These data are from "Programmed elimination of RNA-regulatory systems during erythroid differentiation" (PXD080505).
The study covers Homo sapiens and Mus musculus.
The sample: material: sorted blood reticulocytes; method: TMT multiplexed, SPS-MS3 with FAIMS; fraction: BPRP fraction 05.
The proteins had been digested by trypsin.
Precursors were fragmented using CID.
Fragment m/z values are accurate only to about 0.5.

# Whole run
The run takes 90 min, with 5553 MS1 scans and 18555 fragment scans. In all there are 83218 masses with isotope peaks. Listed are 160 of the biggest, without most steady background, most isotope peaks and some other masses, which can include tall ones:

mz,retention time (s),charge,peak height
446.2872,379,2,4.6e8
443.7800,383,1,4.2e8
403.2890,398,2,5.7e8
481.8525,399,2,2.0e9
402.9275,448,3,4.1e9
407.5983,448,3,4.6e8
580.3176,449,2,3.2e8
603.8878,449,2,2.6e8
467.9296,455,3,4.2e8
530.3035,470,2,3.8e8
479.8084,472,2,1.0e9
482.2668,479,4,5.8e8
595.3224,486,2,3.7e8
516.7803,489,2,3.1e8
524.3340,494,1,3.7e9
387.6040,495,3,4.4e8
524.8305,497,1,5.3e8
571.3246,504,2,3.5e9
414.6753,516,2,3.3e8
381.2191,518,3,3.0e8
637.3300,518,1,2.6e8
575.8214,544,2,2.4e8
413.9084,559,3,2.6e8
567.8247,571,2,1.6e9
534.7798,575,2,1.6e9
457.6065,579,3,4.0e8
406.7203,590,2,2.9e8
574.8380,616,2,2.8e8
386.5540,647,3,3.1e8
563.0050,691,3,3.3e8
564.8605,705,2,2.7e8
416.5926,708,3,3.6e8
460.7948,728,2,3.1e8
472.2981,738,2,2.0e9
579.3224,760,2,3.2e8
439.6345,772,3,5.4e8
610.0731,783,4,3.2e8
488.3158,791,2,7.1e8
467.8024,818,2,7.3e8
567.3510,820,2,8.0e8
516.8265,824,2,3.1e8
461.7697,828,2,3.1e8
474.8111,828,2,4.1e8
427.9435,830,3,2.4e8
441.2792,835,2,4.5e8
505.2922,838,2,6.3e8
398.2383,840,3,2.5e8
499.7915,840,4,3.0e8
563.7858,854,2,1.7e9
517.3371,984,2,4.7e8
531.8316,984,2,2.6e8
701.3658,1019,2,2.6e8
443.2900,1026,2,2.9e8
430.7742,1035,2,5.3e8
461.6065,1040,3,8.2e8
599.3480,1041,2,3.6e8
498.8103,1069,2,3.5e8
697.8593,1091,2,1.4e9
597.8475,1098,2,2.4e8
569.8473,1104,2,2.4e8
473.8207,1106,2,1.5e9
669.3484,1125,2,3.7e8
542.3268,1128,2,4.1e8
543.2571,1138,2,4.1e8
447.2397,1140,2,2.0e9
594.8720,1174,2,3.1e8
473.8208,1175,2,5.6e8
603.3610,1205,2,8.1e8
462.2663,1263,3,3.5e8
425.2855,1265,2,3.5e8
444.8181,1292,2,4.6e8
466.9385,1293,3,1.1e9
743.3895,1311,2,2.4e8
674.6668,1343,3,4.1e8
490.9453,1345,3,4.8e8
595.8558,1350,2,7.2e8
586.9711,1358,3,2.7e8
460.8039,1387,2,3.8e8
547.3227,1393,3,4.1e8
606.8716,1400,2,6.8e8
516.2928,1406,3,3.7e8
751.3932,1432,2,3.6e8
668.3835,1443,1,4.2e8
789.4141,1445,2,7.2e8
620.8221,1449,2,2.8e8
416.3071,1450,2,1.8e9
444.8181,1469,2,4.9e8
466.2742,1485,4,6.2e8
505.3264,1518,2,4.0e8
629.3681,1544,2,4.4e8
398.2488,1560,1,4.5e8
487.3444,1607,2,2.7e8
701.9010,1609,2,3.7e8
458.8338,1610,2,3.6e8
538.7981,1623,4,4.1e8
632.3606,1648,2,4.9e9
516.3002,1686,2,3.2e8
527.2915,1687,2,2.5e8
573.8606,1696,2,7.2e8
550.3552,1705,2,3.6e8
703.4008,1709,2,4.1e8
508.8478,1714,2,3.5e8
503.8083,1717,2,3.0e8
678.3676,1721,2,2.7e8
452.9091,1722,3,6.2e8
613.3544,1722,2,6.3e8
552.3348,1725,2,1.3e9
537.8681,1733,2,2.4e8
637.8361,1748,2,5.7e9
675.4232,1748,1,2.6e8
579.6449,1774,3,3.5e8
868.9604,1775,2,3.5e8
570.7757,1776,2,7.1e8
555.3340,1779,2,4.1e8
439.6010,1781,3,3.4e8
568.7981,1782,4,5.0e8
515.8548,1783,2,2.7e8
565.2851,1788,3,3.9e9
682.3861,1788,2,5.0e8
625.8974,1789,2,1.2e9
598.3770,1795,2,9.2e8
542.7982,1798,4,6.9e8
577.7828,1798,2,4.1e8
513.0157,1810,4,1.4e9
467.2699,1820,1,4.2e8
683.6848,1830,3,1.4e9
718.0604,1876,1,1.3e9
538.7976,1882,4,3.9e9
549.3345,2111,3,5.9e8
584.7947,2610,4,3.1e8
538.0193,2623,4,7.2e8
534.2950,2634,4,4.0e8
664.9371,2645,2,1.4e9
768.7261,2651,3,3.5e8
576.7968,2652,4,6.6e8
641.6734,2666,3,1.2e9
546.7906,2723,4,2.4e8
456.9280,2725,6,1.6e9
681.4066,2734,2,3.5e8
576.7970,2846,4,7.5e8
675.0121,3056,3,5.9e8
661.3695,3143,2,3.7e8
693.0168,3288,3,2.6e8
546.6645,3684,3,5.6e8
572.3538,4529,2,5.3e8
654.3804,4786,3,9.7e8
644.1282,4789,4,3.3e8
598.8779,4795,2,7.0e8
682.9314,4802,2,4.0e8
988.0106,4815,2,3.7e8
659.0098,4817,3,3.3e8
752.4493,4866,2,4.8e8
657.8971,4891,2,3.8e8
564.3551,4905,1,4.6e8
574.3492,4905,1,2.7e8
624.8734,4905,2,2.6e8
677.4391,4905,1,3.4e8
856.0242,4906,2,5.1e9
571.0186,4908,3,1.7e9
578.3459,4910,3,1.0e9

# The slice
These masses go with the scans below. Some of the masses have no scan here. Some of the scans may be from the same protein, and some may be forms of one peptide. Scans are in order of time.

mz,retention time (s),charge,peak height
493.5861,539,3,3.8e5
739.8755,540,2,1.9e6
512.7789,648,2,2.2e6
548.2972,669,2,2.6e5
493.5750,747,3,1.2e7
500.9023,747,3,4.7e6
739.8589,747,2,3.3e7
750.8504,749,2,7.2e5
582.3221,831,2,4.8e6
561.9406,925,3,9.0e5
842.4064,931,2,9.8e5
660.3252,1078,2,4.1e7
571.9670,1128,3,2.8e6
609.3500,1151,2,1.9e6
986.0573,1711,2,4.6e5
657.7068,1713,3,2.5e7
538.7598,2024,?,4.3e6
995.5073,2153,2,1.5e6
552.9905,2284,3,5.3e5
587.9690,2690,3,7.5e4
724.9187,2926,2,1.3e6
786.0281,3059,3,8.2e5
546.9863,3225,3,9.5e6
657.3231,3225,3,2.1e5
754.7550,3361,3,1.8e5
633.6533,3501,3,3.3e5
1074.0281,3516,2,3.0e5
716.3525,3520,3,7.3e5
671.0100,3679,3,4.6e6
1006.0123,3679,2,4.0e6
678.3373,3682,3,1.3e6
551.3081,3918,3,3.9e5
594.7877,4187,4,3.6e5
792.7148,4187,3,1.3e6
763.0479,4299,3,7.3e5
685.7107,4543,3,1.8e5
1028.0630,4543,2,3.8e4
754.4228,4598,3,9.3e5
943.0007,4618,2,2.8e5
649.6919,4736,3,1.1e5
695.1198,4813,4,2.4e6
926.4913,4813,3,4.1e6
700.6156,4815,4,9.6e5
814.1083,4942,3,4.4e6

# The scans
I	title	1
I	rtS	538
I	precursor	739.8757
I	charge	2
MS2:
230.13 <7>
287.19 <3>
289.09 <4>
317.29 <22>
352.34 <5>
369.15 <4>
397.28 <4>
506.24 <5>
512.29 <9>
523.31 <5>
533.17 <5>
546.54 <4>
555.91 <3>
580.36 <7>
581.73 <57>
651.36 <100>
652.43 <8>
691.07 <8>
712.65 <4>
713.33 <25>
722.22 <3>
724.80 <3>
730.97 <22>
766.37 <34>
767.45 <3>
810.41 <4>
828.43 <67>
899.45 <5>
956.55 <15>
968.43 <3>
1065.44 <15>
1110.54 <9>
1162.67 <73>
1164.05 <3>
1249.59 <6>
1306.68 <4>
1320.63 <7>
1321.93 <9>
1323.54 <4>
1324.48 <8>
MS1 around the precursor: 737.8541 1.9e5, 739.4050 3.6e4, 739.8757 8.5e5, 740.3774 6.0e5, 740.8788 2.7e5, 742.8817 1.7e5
Explained peaks:
a1 289.09
b1 317.29
y3-NH3 352.34
y3 369.15
b2-NH3 397.28
y5-NH3 506.24
y5 523.31
y11²⁺ 533.17
y12²⁺ 581.73
y7 651.36
y7 M+1 652.43
b5 713.33
precursor-H2O²⁺ 730.97
y8 766.37
y8 M+1 767.45
b6-H2O 810.41
b6 828.43
b7 899.45
b8 956.55
y10 968.43
y11 1065.44
b10 1110.54
y12 1162.67
Ranked matches: {"(tmt)-SPPSDDAGPGPPR": "99%"}

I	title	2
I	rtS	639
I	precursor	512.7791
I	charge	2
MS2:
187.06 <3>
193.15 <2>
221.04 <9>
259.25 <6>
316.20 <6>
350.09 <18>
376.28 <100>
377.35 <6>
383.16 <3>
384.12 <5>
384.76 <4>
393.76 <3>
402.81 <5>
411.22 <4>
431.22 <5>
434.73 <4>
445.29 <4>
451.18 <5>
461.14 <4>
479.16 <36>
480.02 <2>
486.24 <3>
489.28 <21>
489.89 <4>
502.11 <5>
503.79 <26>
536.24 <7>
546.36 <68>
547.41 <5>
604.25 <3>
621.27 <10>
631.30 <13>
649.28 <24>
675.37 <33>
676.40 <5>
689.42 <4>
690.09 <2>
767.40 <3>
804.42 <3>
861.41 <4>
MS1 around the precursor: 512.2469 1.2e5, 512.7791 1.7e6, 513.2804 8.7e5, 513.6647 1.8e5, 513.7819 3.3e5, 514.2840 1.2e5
Explained peaks:
a2 193.15
b2 221.04
b3 350.09
y1 376.28
y1 M+1 377.35
y5²⁺ 402.81
y6²⁺ 431.22
a4 451.18
b4-H2O 461.14
b4 479.16
b4 M+1 480.02
y2 489.28
precursor-H2O²⁺ 503.79
b5 536.24
y3 546.36
y3 M+1 547.41
a6 621.27
b6-H2O 631.30
b6 649.28
y4 675.37
y4 M+1 676.40
y5 804.42
y6 861.41
Ranked matches: {"YGEEGLK(tmt)": "99%"}

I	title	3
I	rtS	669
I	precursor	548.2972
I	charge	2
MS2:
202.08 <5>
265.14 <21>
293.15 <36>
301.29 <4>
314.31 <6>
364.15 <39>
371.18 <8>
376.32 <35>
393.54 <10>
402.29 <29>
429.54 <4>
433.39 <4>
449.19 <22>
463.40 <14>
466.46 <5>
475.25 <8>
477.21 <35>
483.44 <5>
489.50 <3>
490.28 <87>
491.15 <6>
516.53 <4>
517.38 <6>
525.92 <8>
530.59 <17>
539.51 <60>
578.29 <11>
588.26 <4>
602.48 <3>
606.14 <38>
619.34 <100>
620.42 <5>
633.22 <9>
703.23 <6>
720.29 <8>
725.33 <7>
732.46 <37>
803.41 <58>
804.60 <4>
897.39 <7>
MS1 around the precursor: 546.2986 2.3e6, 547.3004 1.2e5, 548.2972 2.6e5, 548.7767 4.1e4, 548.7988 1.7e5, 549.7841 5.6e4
Explained peaks:
a2 265.14
b2 293.15
b3 364.15
y1 376.32
y5²⁺ 402.29
a4 449.19
b4 477.21
y2 490.28
y2 M+1 491.15
precursor-H2O²⁺ 539.51
a5 578.29
b5-H2O 588.26
b5 606.14
y3 619.34
y3 M+1 620.42
b6-NH3 703.23
b6 720.29
y4 732.46
y5 803.41
y5 M+1 804.60
Ranked matches: {"YEALENK(tmt)": "99%"}

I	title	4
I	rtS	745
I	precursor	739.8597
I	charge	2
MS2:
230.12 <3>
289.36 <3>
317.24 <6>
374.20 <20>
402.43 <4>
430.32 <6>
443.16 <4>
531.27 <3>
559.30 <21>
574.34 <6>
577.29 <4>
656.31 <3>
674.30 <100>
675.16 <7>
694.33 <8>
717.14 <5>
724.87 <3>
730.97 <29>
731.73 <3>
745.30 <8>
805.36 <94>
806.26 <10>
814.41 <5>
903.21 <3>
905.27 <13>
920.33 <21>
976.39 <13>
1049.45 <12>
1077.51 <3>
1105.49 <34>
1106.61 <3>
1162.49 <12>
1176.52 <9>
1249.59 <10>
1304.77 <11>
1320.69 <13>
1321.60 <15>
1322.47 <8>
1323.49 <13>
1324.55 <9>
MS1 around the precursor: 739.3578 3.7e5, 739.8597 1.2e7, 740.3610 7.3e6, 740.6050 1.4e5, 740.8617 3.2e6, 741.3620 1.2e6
Explained peaks:
b1 317.24
y3 374.20
b2 430.32
a3 531.27
b3 559.30
y5 574.34
b4-H2O 656.31
b4 674.30
b4 M+1 675.16
precursor-H2O²⁺ 730.97
b5 745.30
y7 805.36
y7 M+1 806.26
b6 905.27
y8 920.33
b7 976.39
y9 1049.45
a8 1077.51
b8 1105.49
b8 M+1 1106.61
y10 1162.49
b9 1176.52
b10 1304.77
Ranked matches: {"(tmt)-SLEDAC(cam)AEAQR": "99%"}

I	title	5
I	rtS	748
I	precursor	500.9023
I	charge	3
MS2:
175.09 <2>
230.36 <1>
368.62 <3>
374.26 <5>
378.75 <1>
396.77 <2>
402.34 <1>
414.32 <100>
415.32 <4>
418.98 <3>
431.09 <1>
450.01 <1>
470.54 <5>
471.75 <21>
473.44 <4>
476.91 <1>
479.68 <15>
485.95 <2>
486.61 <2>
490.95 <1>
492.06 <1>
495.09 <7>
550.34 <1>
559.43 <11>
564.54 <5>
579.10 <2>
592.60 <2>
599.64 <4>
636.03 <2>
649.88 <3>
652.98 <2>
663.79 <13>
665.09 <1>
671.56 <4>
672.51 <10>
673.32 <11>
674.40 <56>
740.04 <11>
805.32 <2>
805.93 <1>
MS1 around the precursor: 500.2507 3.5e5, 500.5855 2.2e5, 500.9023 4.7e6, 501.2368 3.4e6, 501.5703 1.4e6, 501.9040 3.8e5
Compared with scan 4, the neutral mass is about 21.98 Da heavier. Recurring here: that scan's b3, b4 and y3.
Explained peaks:
y1 175.09
y3 374.26
y7²⁺ 414.32
y8²⁺ 471.75
b7-H2O²⁺ 479.68
precursor-H2O³⁺ 495.09
b3 559.43
b8²⁺ 564.54
b10²⁺ 663.79
b4 674.40
Ranked matches: {"(tmt)-SLEDAC(cam)AEAQR + a sodium ion in place of a proton (+21.982 Da) (site open)": "90%"}

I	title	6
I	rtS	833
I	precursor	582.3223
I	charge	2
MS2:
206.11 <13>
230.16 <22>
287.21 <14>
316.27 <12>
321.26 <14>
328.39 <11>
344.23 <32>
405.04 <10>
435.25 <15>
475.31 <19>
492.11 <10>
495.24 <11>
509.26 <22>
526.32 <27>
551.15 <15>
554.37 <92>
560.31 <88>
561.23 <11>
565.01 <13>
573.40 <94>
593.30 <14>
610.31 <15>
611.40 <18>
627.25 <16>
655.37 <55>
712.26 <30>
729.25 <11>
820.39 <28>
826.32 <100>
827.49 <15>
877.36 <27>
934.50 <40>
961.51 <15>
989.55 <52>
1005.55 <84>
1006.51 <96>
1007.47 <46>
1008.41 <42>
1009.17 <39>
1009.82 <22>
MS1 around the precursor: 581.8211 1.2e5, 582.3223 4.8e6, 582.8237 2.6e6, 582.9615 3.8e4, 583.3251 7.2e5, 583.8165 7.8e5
Explained peaks:
b1 287.21
a2 316.27
b2 344.23
y3-NH3 435.25
y4 509.26
a4 526.32
b4 554.37
precursor-H2O²⁺ 573.40
y5-NH3 593.30
y5 610.31
b5 655.37
y7 820.39
b7 826.32
b7 M+1 827.49
y8 877.36
a8 961.51
b8 989.55
Ranked matches: {"(tmt)-GGPLTGNYR": "99%"}

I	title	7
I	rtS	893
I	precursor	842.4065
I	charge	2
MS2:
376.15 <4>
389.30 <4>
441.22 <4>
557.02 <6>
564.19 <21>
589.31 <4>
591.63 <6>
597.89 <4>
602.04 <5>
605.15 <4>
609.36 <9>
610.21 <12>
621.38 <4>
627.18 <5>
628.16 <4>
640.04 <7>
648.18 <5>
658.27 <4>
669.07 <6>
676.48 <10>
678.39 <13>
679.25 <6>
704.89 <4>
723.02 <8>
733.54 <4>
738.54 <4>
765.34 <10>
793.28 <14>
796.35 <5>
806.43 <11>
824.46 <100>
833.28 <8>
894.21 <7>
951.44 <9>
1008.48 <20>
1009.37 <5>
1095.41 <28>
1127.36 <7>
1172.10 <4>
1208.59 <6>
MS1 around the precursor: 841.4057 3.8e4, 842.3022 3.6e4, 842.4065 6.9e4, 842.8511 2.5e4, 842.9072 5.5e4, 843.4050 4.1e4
Explained peaks:
y1 376.15
b5 589.31
b6-H2O 658.27
y4 678.39
y4 M+1 679.25
y12²⁺ 704.89
y5 765.34
y7 951.44
y8 1008.48
y8 M+1 1009.37
y9 1095.41
y10 1208.59
Ranked matches: {"C(cam)DLSLSGGESSSQK(tmt)": "99%"}

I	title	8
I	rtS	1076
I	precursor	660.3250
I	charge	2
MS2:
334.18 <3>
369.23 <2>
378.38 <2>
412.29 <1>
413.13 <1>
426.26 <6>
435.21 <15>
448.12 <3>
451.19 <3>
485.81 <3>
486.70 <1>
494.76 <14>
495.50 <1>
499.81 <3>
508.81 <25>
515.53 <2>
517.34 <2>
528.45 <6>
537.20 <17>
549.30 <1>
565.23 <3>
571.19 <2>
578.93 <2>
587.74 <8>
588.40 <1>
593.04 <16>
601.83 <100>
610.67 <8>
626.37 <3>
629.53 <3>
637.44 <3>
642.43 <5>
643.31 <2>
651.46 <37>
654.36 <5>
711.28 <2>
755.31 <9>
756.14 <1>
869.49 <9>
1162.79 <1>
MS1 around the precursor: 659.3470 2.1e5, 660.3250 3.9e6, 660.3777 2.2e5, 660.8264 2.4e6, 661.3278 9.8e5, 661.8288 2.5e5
Explained peaks:
b6²⁺ 435.21
y4 451.19
b7²⁺ 508.81
b3 517.34
b8²⁺ 537.20
y5 565.23
b9²⁺ 601.83
a4 626.37
precursor-H2O²⁺ 651.46
b4 654.36
b5 755.31
b5 M+1 756.14
b6 869.49
Ranked matches: {"(tmt)-ETGHTNFGEV": "99%"}

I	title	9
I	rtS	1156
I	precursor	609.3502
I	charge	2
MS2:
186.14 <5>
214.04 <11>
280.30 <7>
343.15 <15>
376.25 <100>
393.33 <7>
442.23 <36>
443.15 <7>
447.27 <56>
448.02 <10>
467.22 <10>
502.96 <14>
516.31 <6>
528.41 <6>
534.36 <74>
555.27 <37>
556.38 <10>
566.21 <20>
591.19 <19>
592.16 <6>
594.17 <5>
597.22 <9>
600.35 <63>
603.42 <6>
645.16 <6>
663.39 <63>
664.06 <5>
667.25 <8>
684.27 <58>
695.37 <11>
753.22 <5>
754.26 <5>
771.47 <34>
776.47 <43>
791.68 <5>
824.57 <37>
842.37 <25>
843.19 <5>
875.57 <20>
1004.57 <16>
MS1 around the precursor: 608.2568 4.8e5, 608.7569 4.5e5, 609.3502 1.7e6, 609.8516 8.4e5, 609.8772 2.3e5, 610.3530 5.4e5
Explained peaks:
a2 186.14
b2 214.04
b3 343.15
y1 376.25
b4 442.23
b4 M+1 443.15
y2 447.27
y7²⁺ 502.96
y3-H2O 516.31
y3 534.36
b5 555.27
b5 M+1 556.38
precursor-H2O²⁺ 600.35
y4 663.39
b6-NH3 667.25
b6 684.27
b7-H2O 753.22
b7-NH3 754.26
b7 771.47
y5 776.47
b8 842.37
b8 M+1 843.19
y6 875.57
y7 1004.57
Ranked matches: {"NVEVIESAK(tmt)": "99%"}

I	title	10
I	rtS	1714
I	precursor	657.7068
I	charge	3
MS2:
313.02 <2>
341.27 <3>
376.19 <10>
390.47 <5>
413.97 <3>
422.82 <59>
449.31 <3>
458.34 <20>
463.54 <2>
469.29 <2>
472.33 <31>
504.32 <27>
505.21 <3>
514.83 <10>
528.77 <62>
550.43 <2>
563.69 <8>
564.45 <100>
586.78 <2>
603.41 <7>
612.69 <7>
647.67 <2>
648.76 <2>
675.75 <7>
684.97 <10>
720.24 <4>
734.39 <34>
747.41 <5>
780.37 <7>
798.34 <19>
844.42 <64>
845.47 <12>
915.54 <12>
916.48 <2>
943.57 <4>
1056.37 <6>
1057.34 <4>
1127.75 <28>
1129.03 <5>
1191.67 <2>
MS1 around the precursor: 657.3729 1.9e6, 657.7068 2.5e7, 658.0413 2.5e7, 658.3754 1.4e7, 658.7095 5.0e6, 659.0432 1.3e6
Explained peaks:
y1 376.19
y6²⁺ 422.82
y7-H2O²⁺ 449.31
y7²⁺ 458.34
b6²⁺ 472.33
y2 504.32
y2 M+1 505.21
y8²⁺ 514.83
b7²⁺ 528.77
b8²⁺ 564.45
y3 603.41
b9²⁺ 612.69
b11²⁺ 684.97
b12²⁺ 734.39
y5 747.41
b5 780.37
b13²⁺ 798.34
y6 844.42
y6 M+1 845.47
y7 915.54
y7 M+1 916.48
b6 943.57
b8 1127.75
y9 1191.67
Ranked matches: {"(tmt)-HGNEIYIAPSGVQK(tmt)": "99%"}

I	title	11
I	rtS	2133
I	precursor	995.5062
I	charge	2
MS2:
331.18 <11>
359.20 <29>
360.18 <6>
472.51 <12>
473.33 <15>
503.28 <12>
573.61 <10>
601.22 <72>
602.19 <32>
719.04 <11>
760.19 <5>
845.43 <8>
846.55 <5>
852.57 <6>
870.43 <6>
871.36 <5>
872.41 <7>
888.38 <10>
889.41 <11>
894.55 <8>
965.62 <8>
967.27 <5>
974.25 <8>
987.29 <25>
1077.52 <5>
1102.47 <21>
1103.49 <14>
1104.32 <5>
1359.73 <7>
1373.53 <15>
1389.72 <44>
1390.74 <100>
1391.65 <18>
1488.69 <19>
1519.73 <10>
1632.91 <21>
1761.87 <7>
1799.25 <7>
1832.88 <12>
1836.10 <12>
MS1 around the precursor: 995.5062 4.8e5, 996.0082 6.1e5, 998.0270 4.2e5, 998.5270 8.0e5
Explained peaks:
a1 331.18
b1 359.20
b1 M+1 360.18
b2 472.51
y4 503.28
y9²⁺ or a3 573.61
b3 601.22
b3 M+1 602.19
b5 845.43
b5 M+1 846.55
y7-H2O 870.43
y7 888.38
b7 1102.47
b7 M+1 1103.49
y11 1389.72
Ranked matches: {"(tmt)-ELEPFQEQQENTIR": "99%"}

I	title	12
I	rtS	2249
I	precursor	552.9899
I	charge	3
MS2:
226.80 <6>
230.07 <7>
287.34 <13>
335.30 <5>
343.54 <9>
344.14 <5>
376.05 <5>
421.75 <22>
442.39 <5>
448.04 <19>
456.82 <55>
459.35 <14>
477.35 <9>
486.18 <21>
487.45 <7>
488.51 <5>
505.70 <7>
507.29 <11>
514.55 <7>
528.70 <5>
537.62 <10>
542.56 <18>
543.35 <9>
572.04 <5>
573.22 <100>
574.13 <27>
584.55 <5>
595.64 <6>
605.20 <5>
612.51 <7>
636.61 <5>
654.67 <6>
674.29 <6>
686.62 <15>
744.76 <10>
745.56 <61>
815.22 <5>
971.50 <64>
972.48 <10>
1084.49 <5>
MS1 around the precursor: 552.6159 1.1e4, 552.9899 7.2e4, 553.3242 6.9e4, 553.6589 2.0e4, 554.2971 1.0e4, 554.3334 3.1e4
Explained peaks:
y3²⁺ 287.34
b6²⁺ 421.75
b2 442.39
y6-H2O²⁺ 448.04
y6²⁺ 456.82
y2 459.35
b7-H2O²⁺ 477.35
b7²⁺ 486.18
y7²⁺ 514.55
y3 573.22
y3 M+1 574.13
b4-H2O 612.51
y4 686.62
b5 745.56
b7 971.50
b7 M+1 972.48
b8 1084.49
Ranked matches: {"(tmt)-LVTSDPEINT(-h2o)K(tmt)": "90%"}

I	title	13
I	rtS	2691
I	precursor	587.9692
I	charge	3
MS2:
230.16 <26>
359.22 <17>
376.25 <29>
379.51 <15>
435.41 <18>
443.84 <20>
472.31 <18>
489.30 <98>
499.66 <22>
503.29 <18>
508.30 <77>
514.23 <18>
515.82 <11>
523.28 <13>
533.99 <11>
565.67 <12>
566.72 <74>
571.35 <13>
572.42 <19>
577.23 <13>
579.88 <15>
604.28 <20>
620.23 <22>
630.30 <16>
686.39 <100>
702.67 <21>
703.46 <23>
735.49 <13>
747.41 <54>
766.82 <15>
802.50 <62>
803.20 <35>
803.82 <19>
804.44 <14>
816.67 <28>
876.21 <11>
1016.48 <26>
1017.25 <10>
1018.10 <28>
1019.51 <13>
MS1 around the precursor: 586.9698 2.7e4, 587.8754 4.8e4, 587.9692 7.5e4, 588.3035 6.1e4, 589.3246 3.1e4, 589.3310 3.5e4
Explained peaks:
y1-NH3 359.22
y1 376.25
y5²⁺ 443.84
b3 503.29
y6²⁺ 508.30
b7²⁺ 514.23
y2 523.28
y7²⁺ 565.67
a4 604.28
b9²⁺ 620.23
y8²⁺ 630.30
y4 735.49
b5 747.41
b6 876.21
Ranked matches: {"(tmt)-SGEEDEEVLFK(tmt), carrying a sodium ion in place of a proton (+21.982 Da) at an undetermined site": "90%"}

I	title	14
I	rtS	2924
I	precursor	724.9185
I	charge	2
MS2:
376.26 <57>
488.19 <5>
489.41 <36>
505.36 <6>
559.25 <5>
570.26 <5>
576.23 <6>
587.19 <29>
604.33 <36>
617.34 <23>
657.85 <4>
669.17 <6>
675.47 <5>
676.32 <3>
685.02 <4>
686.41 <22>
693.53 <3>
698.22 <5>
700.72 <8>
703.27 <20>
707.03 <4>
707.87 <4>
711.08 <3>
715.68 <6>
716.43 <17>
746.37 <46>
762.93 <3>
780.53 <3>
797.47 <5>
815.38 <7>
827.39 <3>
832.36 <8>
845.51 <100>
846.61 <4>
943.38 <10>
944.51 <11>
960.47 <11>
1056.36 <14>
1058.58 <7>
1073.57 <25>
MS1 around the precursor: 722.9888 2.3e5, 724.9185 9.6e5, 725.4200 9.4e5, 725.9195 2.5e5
Explained peaks:
y1 376.26
b4-NH3 488.19
y2 489.41
b4 505.36
b5-NH3 or y8²⁺ 587.19
b5 604.33
y3 617.34
b6-NH3 686.41
b6 703.27
y4 746.37
b7-NH3 815.38
b7 832.36
y5 845.51
y5 M+1 846.61
b8-NH3 943.38
y6 944.51
b8 960.47
y7 1058.58
b9 1073.57
Ranked matches: {"YLNNVVEQLK(tmt)": "99%"}

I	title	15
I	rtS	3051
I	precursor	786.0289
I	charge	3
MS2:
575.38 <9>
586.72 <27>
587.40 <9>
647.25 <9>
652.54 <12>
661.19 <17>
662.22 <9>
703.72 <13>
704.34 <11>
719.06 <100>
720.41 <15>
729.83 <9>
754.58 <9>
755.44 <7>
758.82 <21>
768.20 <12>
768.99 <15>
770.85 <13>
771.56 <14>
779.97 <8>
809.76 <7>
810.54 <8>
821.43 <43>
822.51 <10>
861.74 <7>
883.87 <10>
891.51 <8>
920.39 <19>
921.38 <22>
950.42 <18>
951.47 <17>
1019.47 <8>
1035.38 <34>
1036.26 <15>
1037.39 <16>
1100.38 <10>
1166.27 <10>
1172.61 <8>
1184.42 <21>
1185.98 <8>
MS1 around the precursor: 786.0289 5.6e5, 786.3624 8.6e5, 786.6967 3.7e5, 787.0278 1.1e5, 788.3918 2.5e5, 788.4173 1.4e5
Explained peaks:
b3 575.38
y10²⁺ 586.72
y12²⁺ 703.72
b4 704.34
b10²⁺ 719.06
y6 720.41
b11²⁺ 768.20
precursor-H2O³⁺ 779.97
b12-H2O²⁺ 809.76
y7 821.43
y7 M+1 822.51
y15²⁺ 891.51
y8 920.39
b6 950.42
b7-H2O 1019.47
y9 1035.38
y9 M+1 1036.26
b7 1037.39
y10 1172.61
b8 1184.42
Ranked matches: {"(tmt)-ETDEMDSFHDVTFQVGNR": "99%"}

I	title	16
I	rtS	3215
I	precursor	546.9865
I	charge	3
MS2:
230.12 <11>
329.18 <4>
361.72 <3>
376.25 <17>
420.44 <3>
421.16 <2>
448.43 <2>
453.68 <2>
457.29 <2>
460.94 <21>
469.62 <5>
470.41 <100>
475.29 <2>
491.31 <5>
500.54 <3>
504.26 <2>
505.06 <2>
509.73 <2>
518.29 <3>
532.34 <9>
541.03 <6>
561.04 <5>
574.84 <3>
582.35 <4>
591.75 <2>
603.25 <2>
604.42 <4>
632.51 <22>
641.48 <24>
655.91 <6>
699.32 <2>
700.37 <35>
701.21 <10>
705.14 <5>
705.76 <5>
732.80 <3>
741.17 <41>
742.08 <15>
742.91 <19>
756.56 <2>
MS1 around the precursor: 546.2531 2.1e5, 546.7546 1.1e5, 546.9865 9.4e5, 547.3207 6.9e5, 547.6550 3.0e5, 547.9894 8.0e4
Explained peaks: none
Ranked matches: unidentified

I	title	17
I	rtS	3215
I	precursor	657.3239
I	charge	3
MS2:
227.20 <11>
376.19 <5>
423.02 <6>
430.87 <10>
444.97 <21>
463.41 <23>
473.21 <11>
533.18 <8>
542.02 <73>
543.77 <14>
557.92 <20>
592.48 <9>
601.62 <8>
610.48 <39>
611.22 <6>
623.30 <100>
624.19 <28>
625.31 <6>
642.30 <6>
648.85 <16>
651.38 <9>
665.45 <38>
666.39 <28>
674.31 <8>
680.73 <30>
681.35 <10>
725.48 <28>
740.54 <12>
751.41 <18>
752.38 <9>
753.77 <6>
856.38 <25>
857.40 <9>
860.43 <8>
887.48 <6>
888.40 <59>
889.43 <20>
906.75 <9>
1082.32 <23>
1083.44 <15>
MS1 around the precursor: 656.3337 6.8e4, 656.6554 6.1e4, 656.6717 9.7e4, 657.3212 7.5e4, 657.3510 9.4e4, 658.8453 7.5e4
Explained peaks:
y1 376.19
b5²⁺ 444.97
y2 463.41
y7²⁺ 542.02
b7²⁺ 557.92
y3-H2O 592.48
y3 or y8²⁺ 610.48
b3 or b8²⁺ 623.30
precursor-H2O³⁺ 651.38
y9-H2O²⁺ 665.45
y9²⁺ 674.31
b9²⁺ 680.73
y4 725.48
b4 751.41
b4 M+1 752.38
y5 856.38
y5 M+1 857.40
a5 860.43
b5 888.40
b5 M+1 889.43
y7 1082.32
y7 M+1 1083.44
Ranked matches: {"(tmt)-FMDQHPEMDFSK(tmt)": "99%"}

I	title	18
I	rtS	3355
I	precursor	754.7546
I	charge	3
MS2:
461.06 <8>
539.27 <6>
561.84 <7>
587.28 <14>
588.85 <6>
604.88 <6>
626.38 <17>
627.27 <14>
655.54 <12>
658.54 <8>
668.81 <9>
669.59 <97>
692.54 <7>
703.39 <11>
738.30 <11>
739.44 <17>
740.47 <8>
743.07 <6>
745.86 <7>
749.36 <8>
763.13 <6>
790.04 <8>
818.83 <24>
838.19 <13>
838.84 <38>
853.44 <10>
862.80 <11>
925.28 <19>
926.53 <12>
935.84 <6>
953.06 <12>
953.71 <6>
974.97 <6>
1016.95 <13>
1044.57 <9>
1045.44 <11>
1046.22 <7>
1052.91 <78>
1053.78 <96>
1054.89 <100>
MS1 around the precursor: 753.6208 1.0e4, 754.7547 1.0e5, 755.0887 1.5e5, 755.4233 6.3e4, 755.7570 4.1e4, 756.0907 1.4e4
Explained peaks: none
Ranked matches: not identified

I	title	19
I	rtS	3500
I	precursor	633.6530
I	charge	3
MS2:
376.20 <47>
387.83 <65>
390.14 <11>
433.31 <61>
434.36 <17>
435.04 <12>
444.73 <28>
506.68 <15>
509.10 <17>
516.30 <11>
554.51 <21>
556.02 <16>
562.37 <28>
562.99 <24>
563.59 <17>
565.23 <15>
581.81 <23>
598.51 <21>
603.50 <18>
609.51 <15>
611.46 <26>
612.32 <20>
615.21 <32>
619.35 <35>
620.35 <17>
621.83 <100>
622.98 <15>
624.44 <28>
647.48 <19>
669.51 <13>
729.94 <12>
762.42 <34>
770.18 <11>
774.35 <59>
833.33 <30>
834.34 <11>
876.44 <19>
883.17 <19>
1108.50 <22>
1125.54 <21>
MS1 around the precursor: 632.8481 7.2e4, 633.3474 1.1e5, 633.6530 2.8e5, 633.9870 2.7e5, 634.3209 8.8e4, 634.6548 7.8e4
Explained peaks:
y1 376.20
y4²⁺ 387.83
b7-H2O²⁺ 433.31
y5²⁺ 444.73
b8²⁺ 506.68
y6²⁺ 509.10
y2 562.37
y7²⁺ 565.23
b11²⁺ 669.51
b12²⁺ 762.42
b6 770.18
y4 774.35
b7 883.17
b9 1125.54
Ranked matches: {"EHIMQMLQNPDWK(tmt)": "99%"}

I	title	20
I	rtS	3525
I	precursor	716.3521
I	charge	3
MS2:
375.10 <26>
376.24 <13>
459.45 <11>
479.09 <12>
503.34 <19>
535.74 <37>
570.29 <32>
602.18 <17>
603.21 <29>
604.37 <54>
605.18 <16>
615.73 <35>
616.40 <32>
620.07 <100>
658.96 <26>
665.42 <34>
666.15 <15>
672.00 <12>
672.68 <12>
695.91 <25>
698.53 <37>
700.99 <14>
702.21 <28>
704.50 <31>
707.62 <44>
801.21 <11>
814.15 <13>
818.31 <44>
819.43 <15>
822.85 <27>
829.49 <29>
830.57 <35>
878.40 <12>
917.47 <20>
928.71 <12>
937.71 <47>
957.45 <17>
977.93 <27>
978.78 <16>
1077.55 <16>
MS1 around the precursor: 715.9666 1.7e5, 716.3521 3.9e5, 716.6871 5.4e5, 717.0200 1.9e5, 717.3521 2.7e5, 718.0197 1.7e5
Explained peaks:
y3 375.10
y8²⁺ 459.45
y4 503.34
y5 604.37
y5 M+1 605.18
b7²⁺ 615.73
b8²⁺ 665.42
y7 818.31
y7 M+1 819.43
b11²⁺ 822.85
y8 917.47
b13²⁺ 937.71
b5 957.45
b14-H2O²⁺ 977.93
y9 1077.55
Ranked matches: {"(tmt)-FYQC(cam)EIC(cam)VVDTQTVR": "99%"}

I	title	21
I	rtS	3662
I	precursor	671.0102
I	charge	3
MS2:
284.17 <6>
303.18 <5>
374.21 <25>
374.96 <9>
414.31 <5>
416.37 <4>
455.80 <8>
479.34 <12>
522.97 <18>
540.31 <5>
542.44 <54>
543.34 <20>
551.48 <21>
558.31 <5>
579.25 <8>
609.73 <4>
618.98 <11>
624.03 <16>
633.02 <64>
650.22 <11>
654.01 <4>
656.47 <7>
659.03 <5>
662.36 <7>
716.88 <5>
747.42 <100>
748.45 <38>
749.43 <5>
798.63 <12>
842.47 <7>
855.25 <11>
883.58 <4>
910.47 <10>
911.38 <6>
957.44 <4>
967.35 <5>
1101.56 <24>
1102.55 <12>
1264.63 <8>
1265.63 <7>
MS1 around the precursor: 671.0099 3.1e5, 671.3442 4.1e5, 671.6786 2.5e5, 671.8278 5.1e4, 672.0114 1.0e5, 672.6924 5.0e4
Explained peaks:
y3 303.18
y7²⁺ 374.21
b2 414.31
y4 416.37
y8²⁺ 455.80
b7²⁺ 479.34
b8²⁺ 522.97
b9-H2O²⁺ 542.44
b9²⁺ 551.48
y5 579.25
b10-H2O²⁺ 624.03
b10²⁺ 633.02
y6 650.22
b4-H2O 656.47
b12²⁺ 716.88
y7 747.42
y7 M+1 748.45
b13²⁺ 798.63
b6 842.47
b14²⁺ 855.25
b15²⁺ 883.58
y8 910.47
y8 M+1 911.38
b7 957.44
y9 967.35
b9 1101.56
b9 M+1 1102.55
b10 1264.63
b10 M+1 1265.63
Ranked matches: {"(tmt)-LAEMPADSGYPAYLGAR": "99%"}

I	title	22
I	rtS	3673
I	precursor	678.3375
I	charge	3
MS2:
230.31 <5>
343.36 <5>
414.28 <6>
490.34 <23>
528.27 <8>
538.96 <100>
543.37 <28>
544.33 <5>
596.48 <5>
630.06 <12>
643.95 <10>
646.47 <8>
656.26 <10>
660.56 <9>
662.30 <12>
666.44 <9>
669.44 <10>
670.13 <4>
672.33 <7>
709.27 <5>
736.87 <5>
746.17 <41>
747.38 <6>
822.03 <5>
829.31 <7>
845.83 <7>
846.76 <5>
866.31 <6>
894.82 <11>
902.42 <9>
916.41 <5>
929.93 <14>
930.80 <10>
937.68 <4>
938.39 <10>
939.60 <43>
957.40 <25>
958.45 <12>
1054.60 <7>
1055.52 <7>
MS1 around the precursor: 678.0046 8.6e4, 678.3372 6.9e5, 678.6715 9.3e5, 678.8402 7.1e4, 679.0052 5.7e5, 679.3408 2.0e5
Explained peaks:
b1 343.36
b2 414.28
b7²⁺ 490.34
b3 543.37
b3 M+1 544.33
y11²⁺ 596.48
b10²⁺ 643.95
a4 646.47
b4-H2O 656.26
y14-H2O²⁺ 736.87
y14²⁺ 746.17
y16²⁺ 845.83
b15²⁺ 894.82
b16²⁺ 929.93
y10 1054.60
Ranked matches: {"(tmt)-LAEMPADSGYPAYLGAR, carrying a sodium ion in place of a proton (+21.982 Da) at an undetermined site": "40%", "other": "60%"}

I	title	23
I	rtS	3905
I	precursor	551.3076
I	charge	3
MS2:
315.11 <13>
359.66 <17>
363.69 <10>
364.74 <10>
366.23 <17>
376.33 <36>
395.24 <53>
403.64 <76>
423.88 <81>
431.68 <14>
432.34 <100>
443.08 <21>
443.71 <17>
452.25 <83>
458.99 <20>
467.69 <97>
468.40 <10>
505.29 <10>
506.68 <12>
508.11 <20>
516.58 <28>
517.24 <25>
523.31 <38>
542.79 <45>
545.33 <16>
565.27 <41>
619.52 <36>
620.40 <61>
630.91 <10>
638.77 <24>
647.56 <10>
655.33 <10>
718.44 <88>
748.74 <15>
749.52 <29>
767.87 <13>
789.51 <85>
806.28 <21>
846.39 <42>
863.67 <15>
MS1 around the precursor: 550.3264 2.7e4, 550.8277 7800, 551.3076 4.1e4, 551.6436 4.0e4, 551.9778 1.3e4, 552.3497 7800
Explained peaks:
y1 376.33
b5²⁺ 395.24
y5²⁺ 403.64
b6²⁺ 423.88
y6²⁺ 432.34
b7²⁺ 452.25
y7²⁺ 467.69
y2-H2O 505.29
y8²⁺ or b8²⁺ 517.24
y2 523.31
b9²⁺ 565.27
b3 619.52
y3 620.40
y10²⁺ 647.56
b4 718.44
y4 749.52
b5 789.51
y5 806.28
b6 846.39
y6 863.67
Ranked matches: {"(tmt)-EFLVAGGED(-h2o)FK(tmt)": "85%", "other": "15%"}

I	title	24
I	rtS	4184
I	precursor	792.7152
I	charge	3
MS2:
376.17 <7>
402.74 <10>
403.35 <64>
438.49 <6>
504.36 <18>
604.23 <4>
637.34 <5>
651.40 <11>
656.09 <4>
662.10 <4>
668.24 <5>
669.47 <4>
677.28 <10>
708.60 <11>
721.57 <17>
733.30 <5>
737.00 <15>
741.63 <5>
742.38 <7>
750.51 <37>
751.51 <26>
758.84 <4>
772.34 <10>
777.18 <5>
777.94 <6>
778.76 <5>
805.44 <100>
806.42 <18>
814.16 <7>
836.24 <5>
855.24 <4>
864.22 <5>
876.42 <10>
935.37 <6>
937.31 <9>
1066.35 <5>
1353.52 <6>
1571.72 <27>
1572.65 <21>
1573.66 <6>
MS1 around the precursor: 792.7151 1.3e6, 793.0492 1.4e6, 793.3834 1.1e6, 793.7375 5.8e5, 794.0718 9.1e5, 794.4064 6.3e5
Explained peaks:
y1 376.17
y5²⁺ 403.35
y2 504.36
y3 or b6 651.40
y10²⁺ 656.09
b13-H2O²⁺ 668.24
b13²⁺ 677.28
y4 708.60
y11²⁺ 721.57
b7-NH3 733.30
b7 or b14²⁺ 750.51
y5 805.44
y5 M+1 806.42
y13²⁺ 814.16
y6 876.42
b9 935.37
b18²⁺ 937.31
b10 1066.35
b13 1353.52
b15 1571.72
b15 M+1 1572.65
Ranked matches: {"YAAC(cam)NAVGQMATDFAPGFQK(tmt)": "99%"}

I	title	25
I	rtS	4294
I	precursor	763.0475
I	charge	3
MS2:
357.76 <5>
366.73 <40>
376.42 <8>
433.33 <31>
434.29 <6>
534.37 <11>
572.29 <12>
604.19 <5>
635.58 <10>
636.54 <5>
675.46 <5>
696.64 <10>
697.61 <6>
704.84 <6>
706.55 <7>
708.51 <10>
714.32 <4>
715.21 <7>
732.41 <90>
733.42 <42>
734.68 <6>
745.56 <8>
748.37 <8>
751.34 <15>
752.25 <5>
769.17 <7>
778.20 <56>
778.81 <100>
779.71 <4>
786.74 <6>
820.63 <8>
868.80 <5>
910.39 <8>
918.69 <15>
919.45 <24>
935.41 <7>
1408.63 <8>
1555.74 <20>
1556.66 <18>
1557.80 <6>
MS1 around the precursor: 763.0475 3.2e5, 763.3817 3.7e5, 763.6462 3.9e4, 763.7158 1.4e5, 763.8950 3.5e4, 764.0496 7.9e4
Explained peaks:
y5²⁺ 366.73
y1 376.42
y2 433.33
y2 M+1 434.29
y3 534.37
b3 572.29
y4 635.58
y4 M+1 636.54
b10²⁺ 704.84
y5-H2O 714.32
y5 732.41
y5 M+1 733.42
y11²⁺ 734.68
b11²⁺ 778.81
b5 820.63
b6 935.41
b10 1408.63
b11 1555.74
b11 M+1 1556.66
Ranked matches: {"(tmt)-GWVTFDEDDNFPTTGK(tmt)": "99%"}

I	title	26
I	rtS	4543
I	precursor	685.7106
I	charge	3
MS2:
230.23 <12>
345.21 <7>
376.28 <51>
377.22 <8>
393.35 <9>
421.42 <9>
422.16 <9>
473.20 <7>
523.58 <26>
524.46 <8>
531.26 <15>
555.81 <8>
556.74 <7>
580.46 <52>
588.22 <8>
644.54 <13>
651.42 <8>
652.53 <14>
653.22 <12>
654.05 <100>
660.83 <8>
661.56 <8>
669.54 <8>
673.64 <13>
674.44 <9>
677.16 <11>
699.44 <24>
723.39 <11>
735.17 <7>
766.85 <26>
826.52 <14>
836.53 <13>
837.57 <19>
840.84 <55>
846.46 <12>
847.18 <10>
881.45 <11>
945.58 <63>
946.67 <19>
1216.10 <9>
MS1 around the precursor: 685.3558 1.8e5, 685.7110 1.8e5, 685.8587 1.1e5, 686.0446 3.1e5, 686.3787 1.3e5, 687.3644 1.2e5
Explained peaks:
y1 376.28
y1 M+1 377.22
b2 473.20
y8²⁺ 555.81
y3 580.46
b8²⁺ 588.22
b4 699.44
y11²⁺ 735.17
b12²⁺ 766.85
b13²⁺ 840.84
b5 846.46
y6 881.45
b6 945.58
b6 M+1 946.67
Ranked matches: {"(tmt)-NEILFVTQDGEGFK(tmt)": "99%"}

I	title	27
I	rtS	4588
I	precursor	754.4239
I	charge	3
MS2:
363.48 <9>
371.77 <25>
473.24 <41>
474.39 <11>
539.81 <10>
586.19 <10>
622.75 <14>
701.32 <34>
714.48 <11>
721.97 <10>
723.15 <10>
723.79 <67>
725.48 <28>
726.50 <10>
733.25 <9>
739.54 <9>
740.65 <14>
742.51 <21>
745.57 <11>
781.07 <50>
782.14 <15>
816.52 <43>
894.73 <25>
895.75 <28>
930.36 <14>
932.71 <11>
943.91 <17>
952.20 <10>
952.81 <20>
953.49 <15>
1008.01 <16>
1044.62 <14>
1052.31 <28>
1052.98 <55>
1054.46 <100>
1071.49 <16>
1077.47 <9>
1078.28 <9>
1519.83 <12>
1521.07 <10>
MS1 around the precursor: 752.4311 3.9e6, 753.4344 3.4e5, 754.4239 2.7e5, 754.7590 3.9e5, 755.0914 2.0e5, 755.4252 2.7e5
Explained peaks:
y4²⁺ 371.77
b2 473.24
b2 M+1 474.39
b3 586.19
b4 701.32
y10-H2O²⁺ 714.48
y10²⁺ 723.79
y4-NH3 725.48
y4-NH3 M+1 726.50
y4 742.51
y11²⁺ 781.07
b5 816.52
b6 930.36
y14²⁺ 952.81
y7 1071.49
b7 1077.47
b11 1519.83
Ranked matches: {"(tmt)-QDLDDNFISLEPLRK(tmt)": "99%"}

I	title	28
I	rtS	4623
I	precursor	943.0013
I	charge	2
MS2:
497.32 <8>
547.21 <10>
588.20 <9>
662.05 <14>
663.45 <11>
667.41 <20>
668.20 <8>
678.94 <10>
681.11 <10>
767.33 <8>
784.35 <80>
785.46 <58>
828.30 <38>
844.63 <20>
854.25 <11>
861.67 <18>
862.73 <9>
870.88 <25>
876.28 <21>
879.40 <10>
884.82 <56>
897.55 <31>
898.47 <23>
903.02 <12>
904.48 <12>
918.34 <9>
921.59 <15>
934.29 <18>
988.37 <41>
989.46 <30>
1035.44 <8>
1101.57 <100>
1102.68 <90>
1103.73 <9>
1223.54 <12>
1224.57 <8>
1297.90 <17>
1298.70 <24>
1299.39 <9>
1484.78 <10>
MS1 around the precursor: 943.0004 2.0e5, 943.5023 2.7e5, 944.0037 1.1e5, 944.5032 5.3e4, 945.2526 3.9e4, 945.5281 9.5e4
Explained peaks:
b3 547.21
y6 588.20
b4 662.05
y8-NH3 767.33
y8 784.35
y9-H2O 879.40
y9 897.55
b7 988.37
b7 M+1 989.46
b8 1101.57
y12 1223.54
y12 M+1 1224.57
Ranked matches: {"(tmt)-M(ox)GLDPTQLPVGENGIV": "90%"}

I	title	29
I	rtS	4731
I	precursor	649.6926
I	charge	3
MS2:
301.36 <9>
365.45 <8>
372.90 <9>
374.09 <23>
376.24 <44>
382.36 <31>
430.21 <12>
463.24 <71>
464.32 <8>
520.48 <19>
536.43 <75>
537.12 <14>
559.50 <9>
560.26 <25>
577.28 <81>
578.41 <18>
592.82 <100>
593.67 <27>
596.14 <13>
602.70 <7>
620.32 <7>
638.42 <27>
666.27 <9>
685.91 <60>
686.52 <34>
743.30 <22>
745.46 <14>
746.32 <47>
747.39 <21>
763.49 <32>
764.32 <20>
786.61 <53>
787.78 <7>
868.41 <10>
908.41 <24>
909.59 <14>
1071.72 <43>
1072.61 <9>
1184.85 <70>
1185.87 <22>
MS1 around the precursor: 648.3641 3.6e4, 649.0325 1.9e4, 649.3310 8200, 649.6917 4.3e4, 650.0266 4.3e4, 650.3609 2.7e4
Explained peaks:
y1 376.24
y4²⁺ 382.36
y2 463.24
y2 M+1 464.32
y6²⁺ 520.48
b7²⁺ 536.43
y3-NH3 560.26
y3 577.28
y3 M+1 578.41
b8²⁺ 592.82
b9²⁺ 685.91
b10²⁺ 743.30
b5 745.46
y10²⁺ 746.32
y4 763.49
y4 M+1 764.32
b11²⁺ 786.61
b6 908.41
b6 M+1 909.59
b7 1071.72
b7 M+1 1072.61
b8 1184.85
b8 M+1 1185.87
Ranked matches: {"(tmt)-LISSDYYIWNSK(tmt)": "99%"}

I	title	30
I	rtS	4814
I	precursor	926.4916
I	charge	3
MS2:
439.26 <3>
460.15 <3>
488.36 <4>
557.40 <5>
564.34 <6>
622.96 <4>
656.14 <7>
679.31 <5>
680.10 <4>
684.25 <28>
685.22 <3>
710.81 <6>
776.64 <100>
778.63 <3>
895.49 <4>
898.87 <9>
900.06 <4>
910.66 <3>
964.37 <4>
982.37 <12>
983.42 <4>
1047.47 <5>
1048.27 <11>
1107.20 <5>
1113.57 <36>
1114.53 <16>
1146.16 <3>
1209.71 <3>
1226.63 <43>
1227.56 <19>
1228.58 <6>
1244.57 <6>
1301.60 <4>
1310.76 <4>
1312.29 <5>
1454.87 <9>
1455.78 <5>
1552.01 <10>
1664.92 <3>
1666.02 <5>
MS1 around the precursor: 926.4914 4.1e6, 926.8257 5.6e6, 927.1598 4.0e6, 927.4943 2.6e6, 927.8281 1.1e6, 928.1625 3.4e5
Explained peaks:
a2 460.15
b2 488.36
y3 564.34
b4 684.25
b4 M+1 685.22
b11²⁺ 710.81
y12²⁺ 776.64
b6 895.49
y14²⁺ 898.87
b7-H2O 964.37
b7 982.37
b7 M+1 983.42
y17²⁺ 1047.47
y8 1113.57
y8 M+1 1114.53
b9 1226.63
y9 1244.57
y11 1454.87
y11 M+1 1455.78
b13 1664.92
Ranked matches: {"(tmt)-EEPVPNSPFPPLMPLSHDTSK(tmt)": "99%"}

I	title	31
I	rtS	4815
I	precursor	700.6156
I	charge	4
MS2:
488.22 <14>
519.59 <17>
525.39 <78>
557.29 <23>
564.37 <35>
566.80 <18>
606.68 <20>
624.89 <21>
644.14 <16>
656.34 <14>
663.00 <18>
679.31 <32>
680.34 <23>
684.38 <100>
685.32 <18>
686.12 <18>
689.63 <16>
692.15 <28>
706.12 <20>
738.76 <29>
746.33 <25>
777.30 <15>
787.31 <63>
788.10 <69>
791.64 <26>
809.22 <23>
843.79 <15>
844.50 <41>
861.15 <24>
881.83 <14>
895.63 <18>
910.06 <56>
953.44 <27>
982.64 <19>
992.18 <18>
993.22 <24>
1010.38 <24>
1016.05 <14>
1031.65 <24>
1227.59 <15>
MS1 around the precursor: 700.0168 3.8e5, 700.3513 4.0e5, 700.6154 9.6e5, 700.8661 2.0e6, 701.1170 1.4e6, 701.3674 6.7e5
Relative to scan 30, this peptide measures about 21.98 Da heavier. The peaks in common include that scan's b2, b4, b6, b7 and y3. Moved by the same mass, divided by the ion's charge: scan 30's y12²⁺ to 787.31.
Explained peaks:
b2 488.22
y12³⁺ 525.39
a3 557.29
y3 564.37
b4 684.38
b4 M+1 685.32
y11²⁺ 738.76
y12²⁺ 787.31
y13²⁺ 861.15
b14²⁺ 881.83
b6 895.63
y15²⁺ 953.44
b7 982.64
y16²⁺ 1010.38
Ranked matches: {"(tmt)-EEPVPNSPFPPLMPLSHDTSK(tmt), carrying a sodium ion in place of a proton (+21.982 Da) at an undetermined site": "90%"}

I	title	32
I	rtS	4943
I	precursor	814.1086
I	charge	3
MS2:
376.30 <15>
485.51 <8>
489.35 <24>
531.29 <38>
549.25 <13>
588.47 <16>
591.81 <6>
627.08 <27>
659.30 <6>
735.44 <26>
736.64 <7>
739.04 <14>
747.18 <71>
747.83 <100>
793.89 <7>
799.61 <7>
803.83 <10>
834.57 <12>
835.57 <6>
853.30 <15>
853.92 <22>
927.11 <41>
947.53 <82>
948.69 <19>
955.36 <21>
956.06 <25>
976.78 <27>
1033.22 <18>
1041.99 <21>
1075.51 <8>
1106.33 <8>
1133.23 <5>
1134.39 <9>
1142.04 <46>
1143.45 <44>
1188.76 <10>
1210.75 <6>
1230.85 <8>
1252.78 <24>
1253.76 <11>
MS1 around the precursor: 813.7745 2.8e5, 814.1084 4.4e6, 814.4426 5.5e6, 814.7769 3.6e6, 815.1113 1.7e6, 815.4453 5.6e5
Explained peaks:
y1 376.30
y2 489.35
b3 531.29
y3 588.47
y9²⁺ 627.08
b4 659.30
y4 735.44
b12²⁺ 747.83
b13²⁺ 803.83
y5 834.57
y5 M+1 835.57
b14²⁺ 853.30
b15²⁺ 927.11
y6 947.53
y6 M+1 948.69
y15²⁺ 955.36
b16²⁺ 976.78
b17²⁺ 1033.22
y17²⁺ 1041.99
b8 1075.51
y9 1252.78
y9 M+1 1253.76
Ranked matches: {"(tmt)-EGDQTSNNIPADIVFVLK(tmt) with a sodium ion in place of a proton (+21.982 Da) (unlocalised)": "90%"}

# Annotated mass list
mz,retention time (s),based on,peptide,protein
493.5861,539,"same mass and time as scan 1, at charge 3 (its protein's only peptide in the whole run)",(tmt)-SPPSDDAGPGPPR,Mfsd12 (rests on one peptide)
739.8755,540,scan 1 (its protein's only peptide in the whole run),(tmt)-SPPSDDAGPGPPR,Mfsd12 (rests on one peptide)
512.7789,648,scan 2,YGEEGLK(tmt),Dnajb1 (or a close relative)
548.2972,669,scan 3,YEALENK(tmt),Smc2
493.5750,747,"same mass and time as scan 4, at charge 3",(tmt)-SLEDAC(cam)AEAQR,Smc2
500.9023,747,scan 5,"(tmt)-SLEDAC(cam)AEAQR, carrying a sodium ion in place of a proton (+21.982 Da) at an undetermined site",Smc2
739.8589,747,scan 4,(tmt)-SLEDAC(cam)AEAQR,Smc2
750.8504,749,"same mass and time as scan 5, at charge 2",(tmt)-SLEDAC(cam)AEAQR + a sodium ion in place of a proton (+21.982 Da) (site open),Smc2
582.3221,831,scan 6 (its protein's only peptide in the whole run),(tmt)-GGPLTGNYR,Ca13 (rests on one peptide)
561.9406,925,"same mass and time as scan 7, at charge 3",C(cam)DLSLSGGESSSQK(tmt),Armt1
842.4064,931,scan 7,C(cam)DLSLSGGESSSQK(tmt),Armt1
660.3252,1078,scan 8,(tmt)-ETGHTNFGEV,Yod1
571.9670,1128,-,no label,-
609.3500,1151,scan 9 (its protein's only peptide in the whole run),NVEVIESAK(tmt),Ap3b1 (rests on one peptide)
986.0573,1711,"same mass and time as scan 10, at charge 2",(tmt)-HGNEIYIAPSGVQK(tmt),Apip
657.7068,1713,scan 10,(tmt)-HGNEIYIAPSGVQK(tmt),Apip
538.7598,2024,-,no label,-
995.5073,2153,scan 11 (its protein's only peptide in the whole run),(tmt)-ELEPFQEQQENTIR,Tnfrsf14 (rests on one peptide)
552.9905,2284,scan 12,(tmt)-LVTSDPEINT(-h2o)K(tmt),Nudc
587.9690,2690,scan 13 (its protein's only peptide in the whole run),"(tmt)-SGEEDEEVLFK(tmt) and a sodium ion in place of a proton (+21.982 Da), position not fixed by the fragments",Ranbp2 (rests on one peptide)
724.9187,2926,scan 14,YLNNVVEQLK(tmt),Mad2l1
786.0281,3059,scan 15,(tmt)-ETDEMDSFHDVTFQVGNR,Ibtk
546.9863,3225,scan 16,no label,-
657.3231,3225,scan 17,(tmt)-FMDQHPEMDFSK(tmt),Nudc
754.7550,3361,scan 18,no label,-
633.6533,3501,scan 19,EHIMQMLQNPDWK(tmt),Ipo5
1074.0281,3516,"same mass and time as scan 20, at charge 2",(tmt)-FYQC(cam)EIC(cam)VVDTQTVR,Yod1
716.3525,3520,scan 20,(tmt)-FYQC(cam)EIC(cam)VVDTQTVR,Yod1
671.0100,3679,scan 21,(tmt)-LAEMPADSGYPAYLGAR,Atp6v1a
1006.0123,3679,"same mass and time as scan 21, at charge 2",(tmt)-LAEMPADSGYPAYLGAR,Atp6v1a
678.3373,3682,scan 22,"(tmt)-LAEMPADSGYPAYLGAR, carrying a sodium ion in place of a proton (+21.982 Da) at an undetermined site (only a guess)","Atp6v1a, if the peptide is right"
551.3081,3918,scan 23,(tmt)-EFLVAGGED(-h2o)FK(tmt),Strap
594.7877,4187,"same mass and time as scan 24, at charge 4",YAAC(cam)NAVGQMATDFAPGFQK(tmt),Ipo5
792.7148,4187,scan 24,YAAC(cam)NAVGQMATDFAPGFQK(tmt),Ipo5
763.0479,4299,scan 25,(tmt)-GWVTFDEDDNFPTTGK(tmt),Synj1
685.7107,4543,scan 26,(tmt)-NEILFVTQDGEGFK(tmt),Ibtk
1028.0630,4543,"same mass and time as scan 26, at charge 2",(tmt)-NEILFVTQDGEGFK(tmt),Ibtk
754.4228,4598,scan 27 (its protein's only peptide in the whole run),(tmt)-QDLDDNFISLEPLRK(tmt),Ifit1 (rests on one peptide)
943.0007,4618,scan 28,(tmt)-M(ox)GLDPTQLPVGENGIV,Apip
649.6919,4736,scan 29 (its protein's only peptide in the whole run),(tmt)-LISSDYYIWNSK(tmt),Ap5m1 (rests on one peptide)
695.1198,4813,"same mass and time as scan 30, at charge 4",(tmt)-EEPVPNSPFPPLMPLSHDTSK(tmt),Synj1
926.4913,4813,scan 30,(tmt)-EEPVPNSPFPPLMPLSHDTSK(tmt),Synj1
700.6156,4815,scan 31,"(tmt)-EEPVPNSPFPPLMPLSHDTSK(tmt) and a sodium ion in place of a proton (+21.982 Da), position not fixed by the fragments",Synj1
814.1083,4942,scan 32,(tmt)-EGDQTSNNIPADIVFVLK(tmt) with a sodium ion in place of a proton (+21.982 Da); the site is not settled,Dnajb1

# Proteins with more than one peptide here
- Scans 2 and 32: 2 peptides of DnaJ homolog subfamily B member 1 (Dnajb1, Q9QYJ3). These scans cover residues 67-73 and 223-240 of its 340 residues. 1 of the peptides could also come from a close relative.
- Scans 3, 4 and 5: 2 peptides of Structural maintenance of chromosomes protein 2 (Smc2, Q8CG48). These scans cover residues 298-308 and 773-779 of its 1191 residues.
- Scans 8 and 20: 2 peptides of Ubiquitin thioesterase OTU1 (Yod1, Q8CB27). These scans cover residues 226-240 and 334-343 of its 343 residues.
- Scans 10 and 28: 2 peptides of Methylthioribulose-1-phosphate dehydratase (Apip, Q9WVQ5). These scans cover residues 51-64 and 226-241 of its 241 residues.
- Scans 12 and 17: 2 peptides of Nuclear migration protein nudC (Nudc, O35685). These scans cover residues 258-268 and 317-328 of its 332 residues.
- Scans 15 and 26: 2 peptides of Inhibitor of Bruton tyrosine kinase (Ibtk, Q6ZPR6). These scans cover residues 448-461 and 557-574 of its 1352 residues.
- Scans 19 and 24: 2 peptides of Importin-5 (Ipo5, Q8BKC5). These scans cover residues 361-373 and 417-436 of its 1097 residues.
- Scans 25, 30 and 31: 2 peptides of Synaptojanin-1 (Synj1, Q8CHC4). These scans cover residues 1439-1459 and 1486-1501 of its 1574 residues.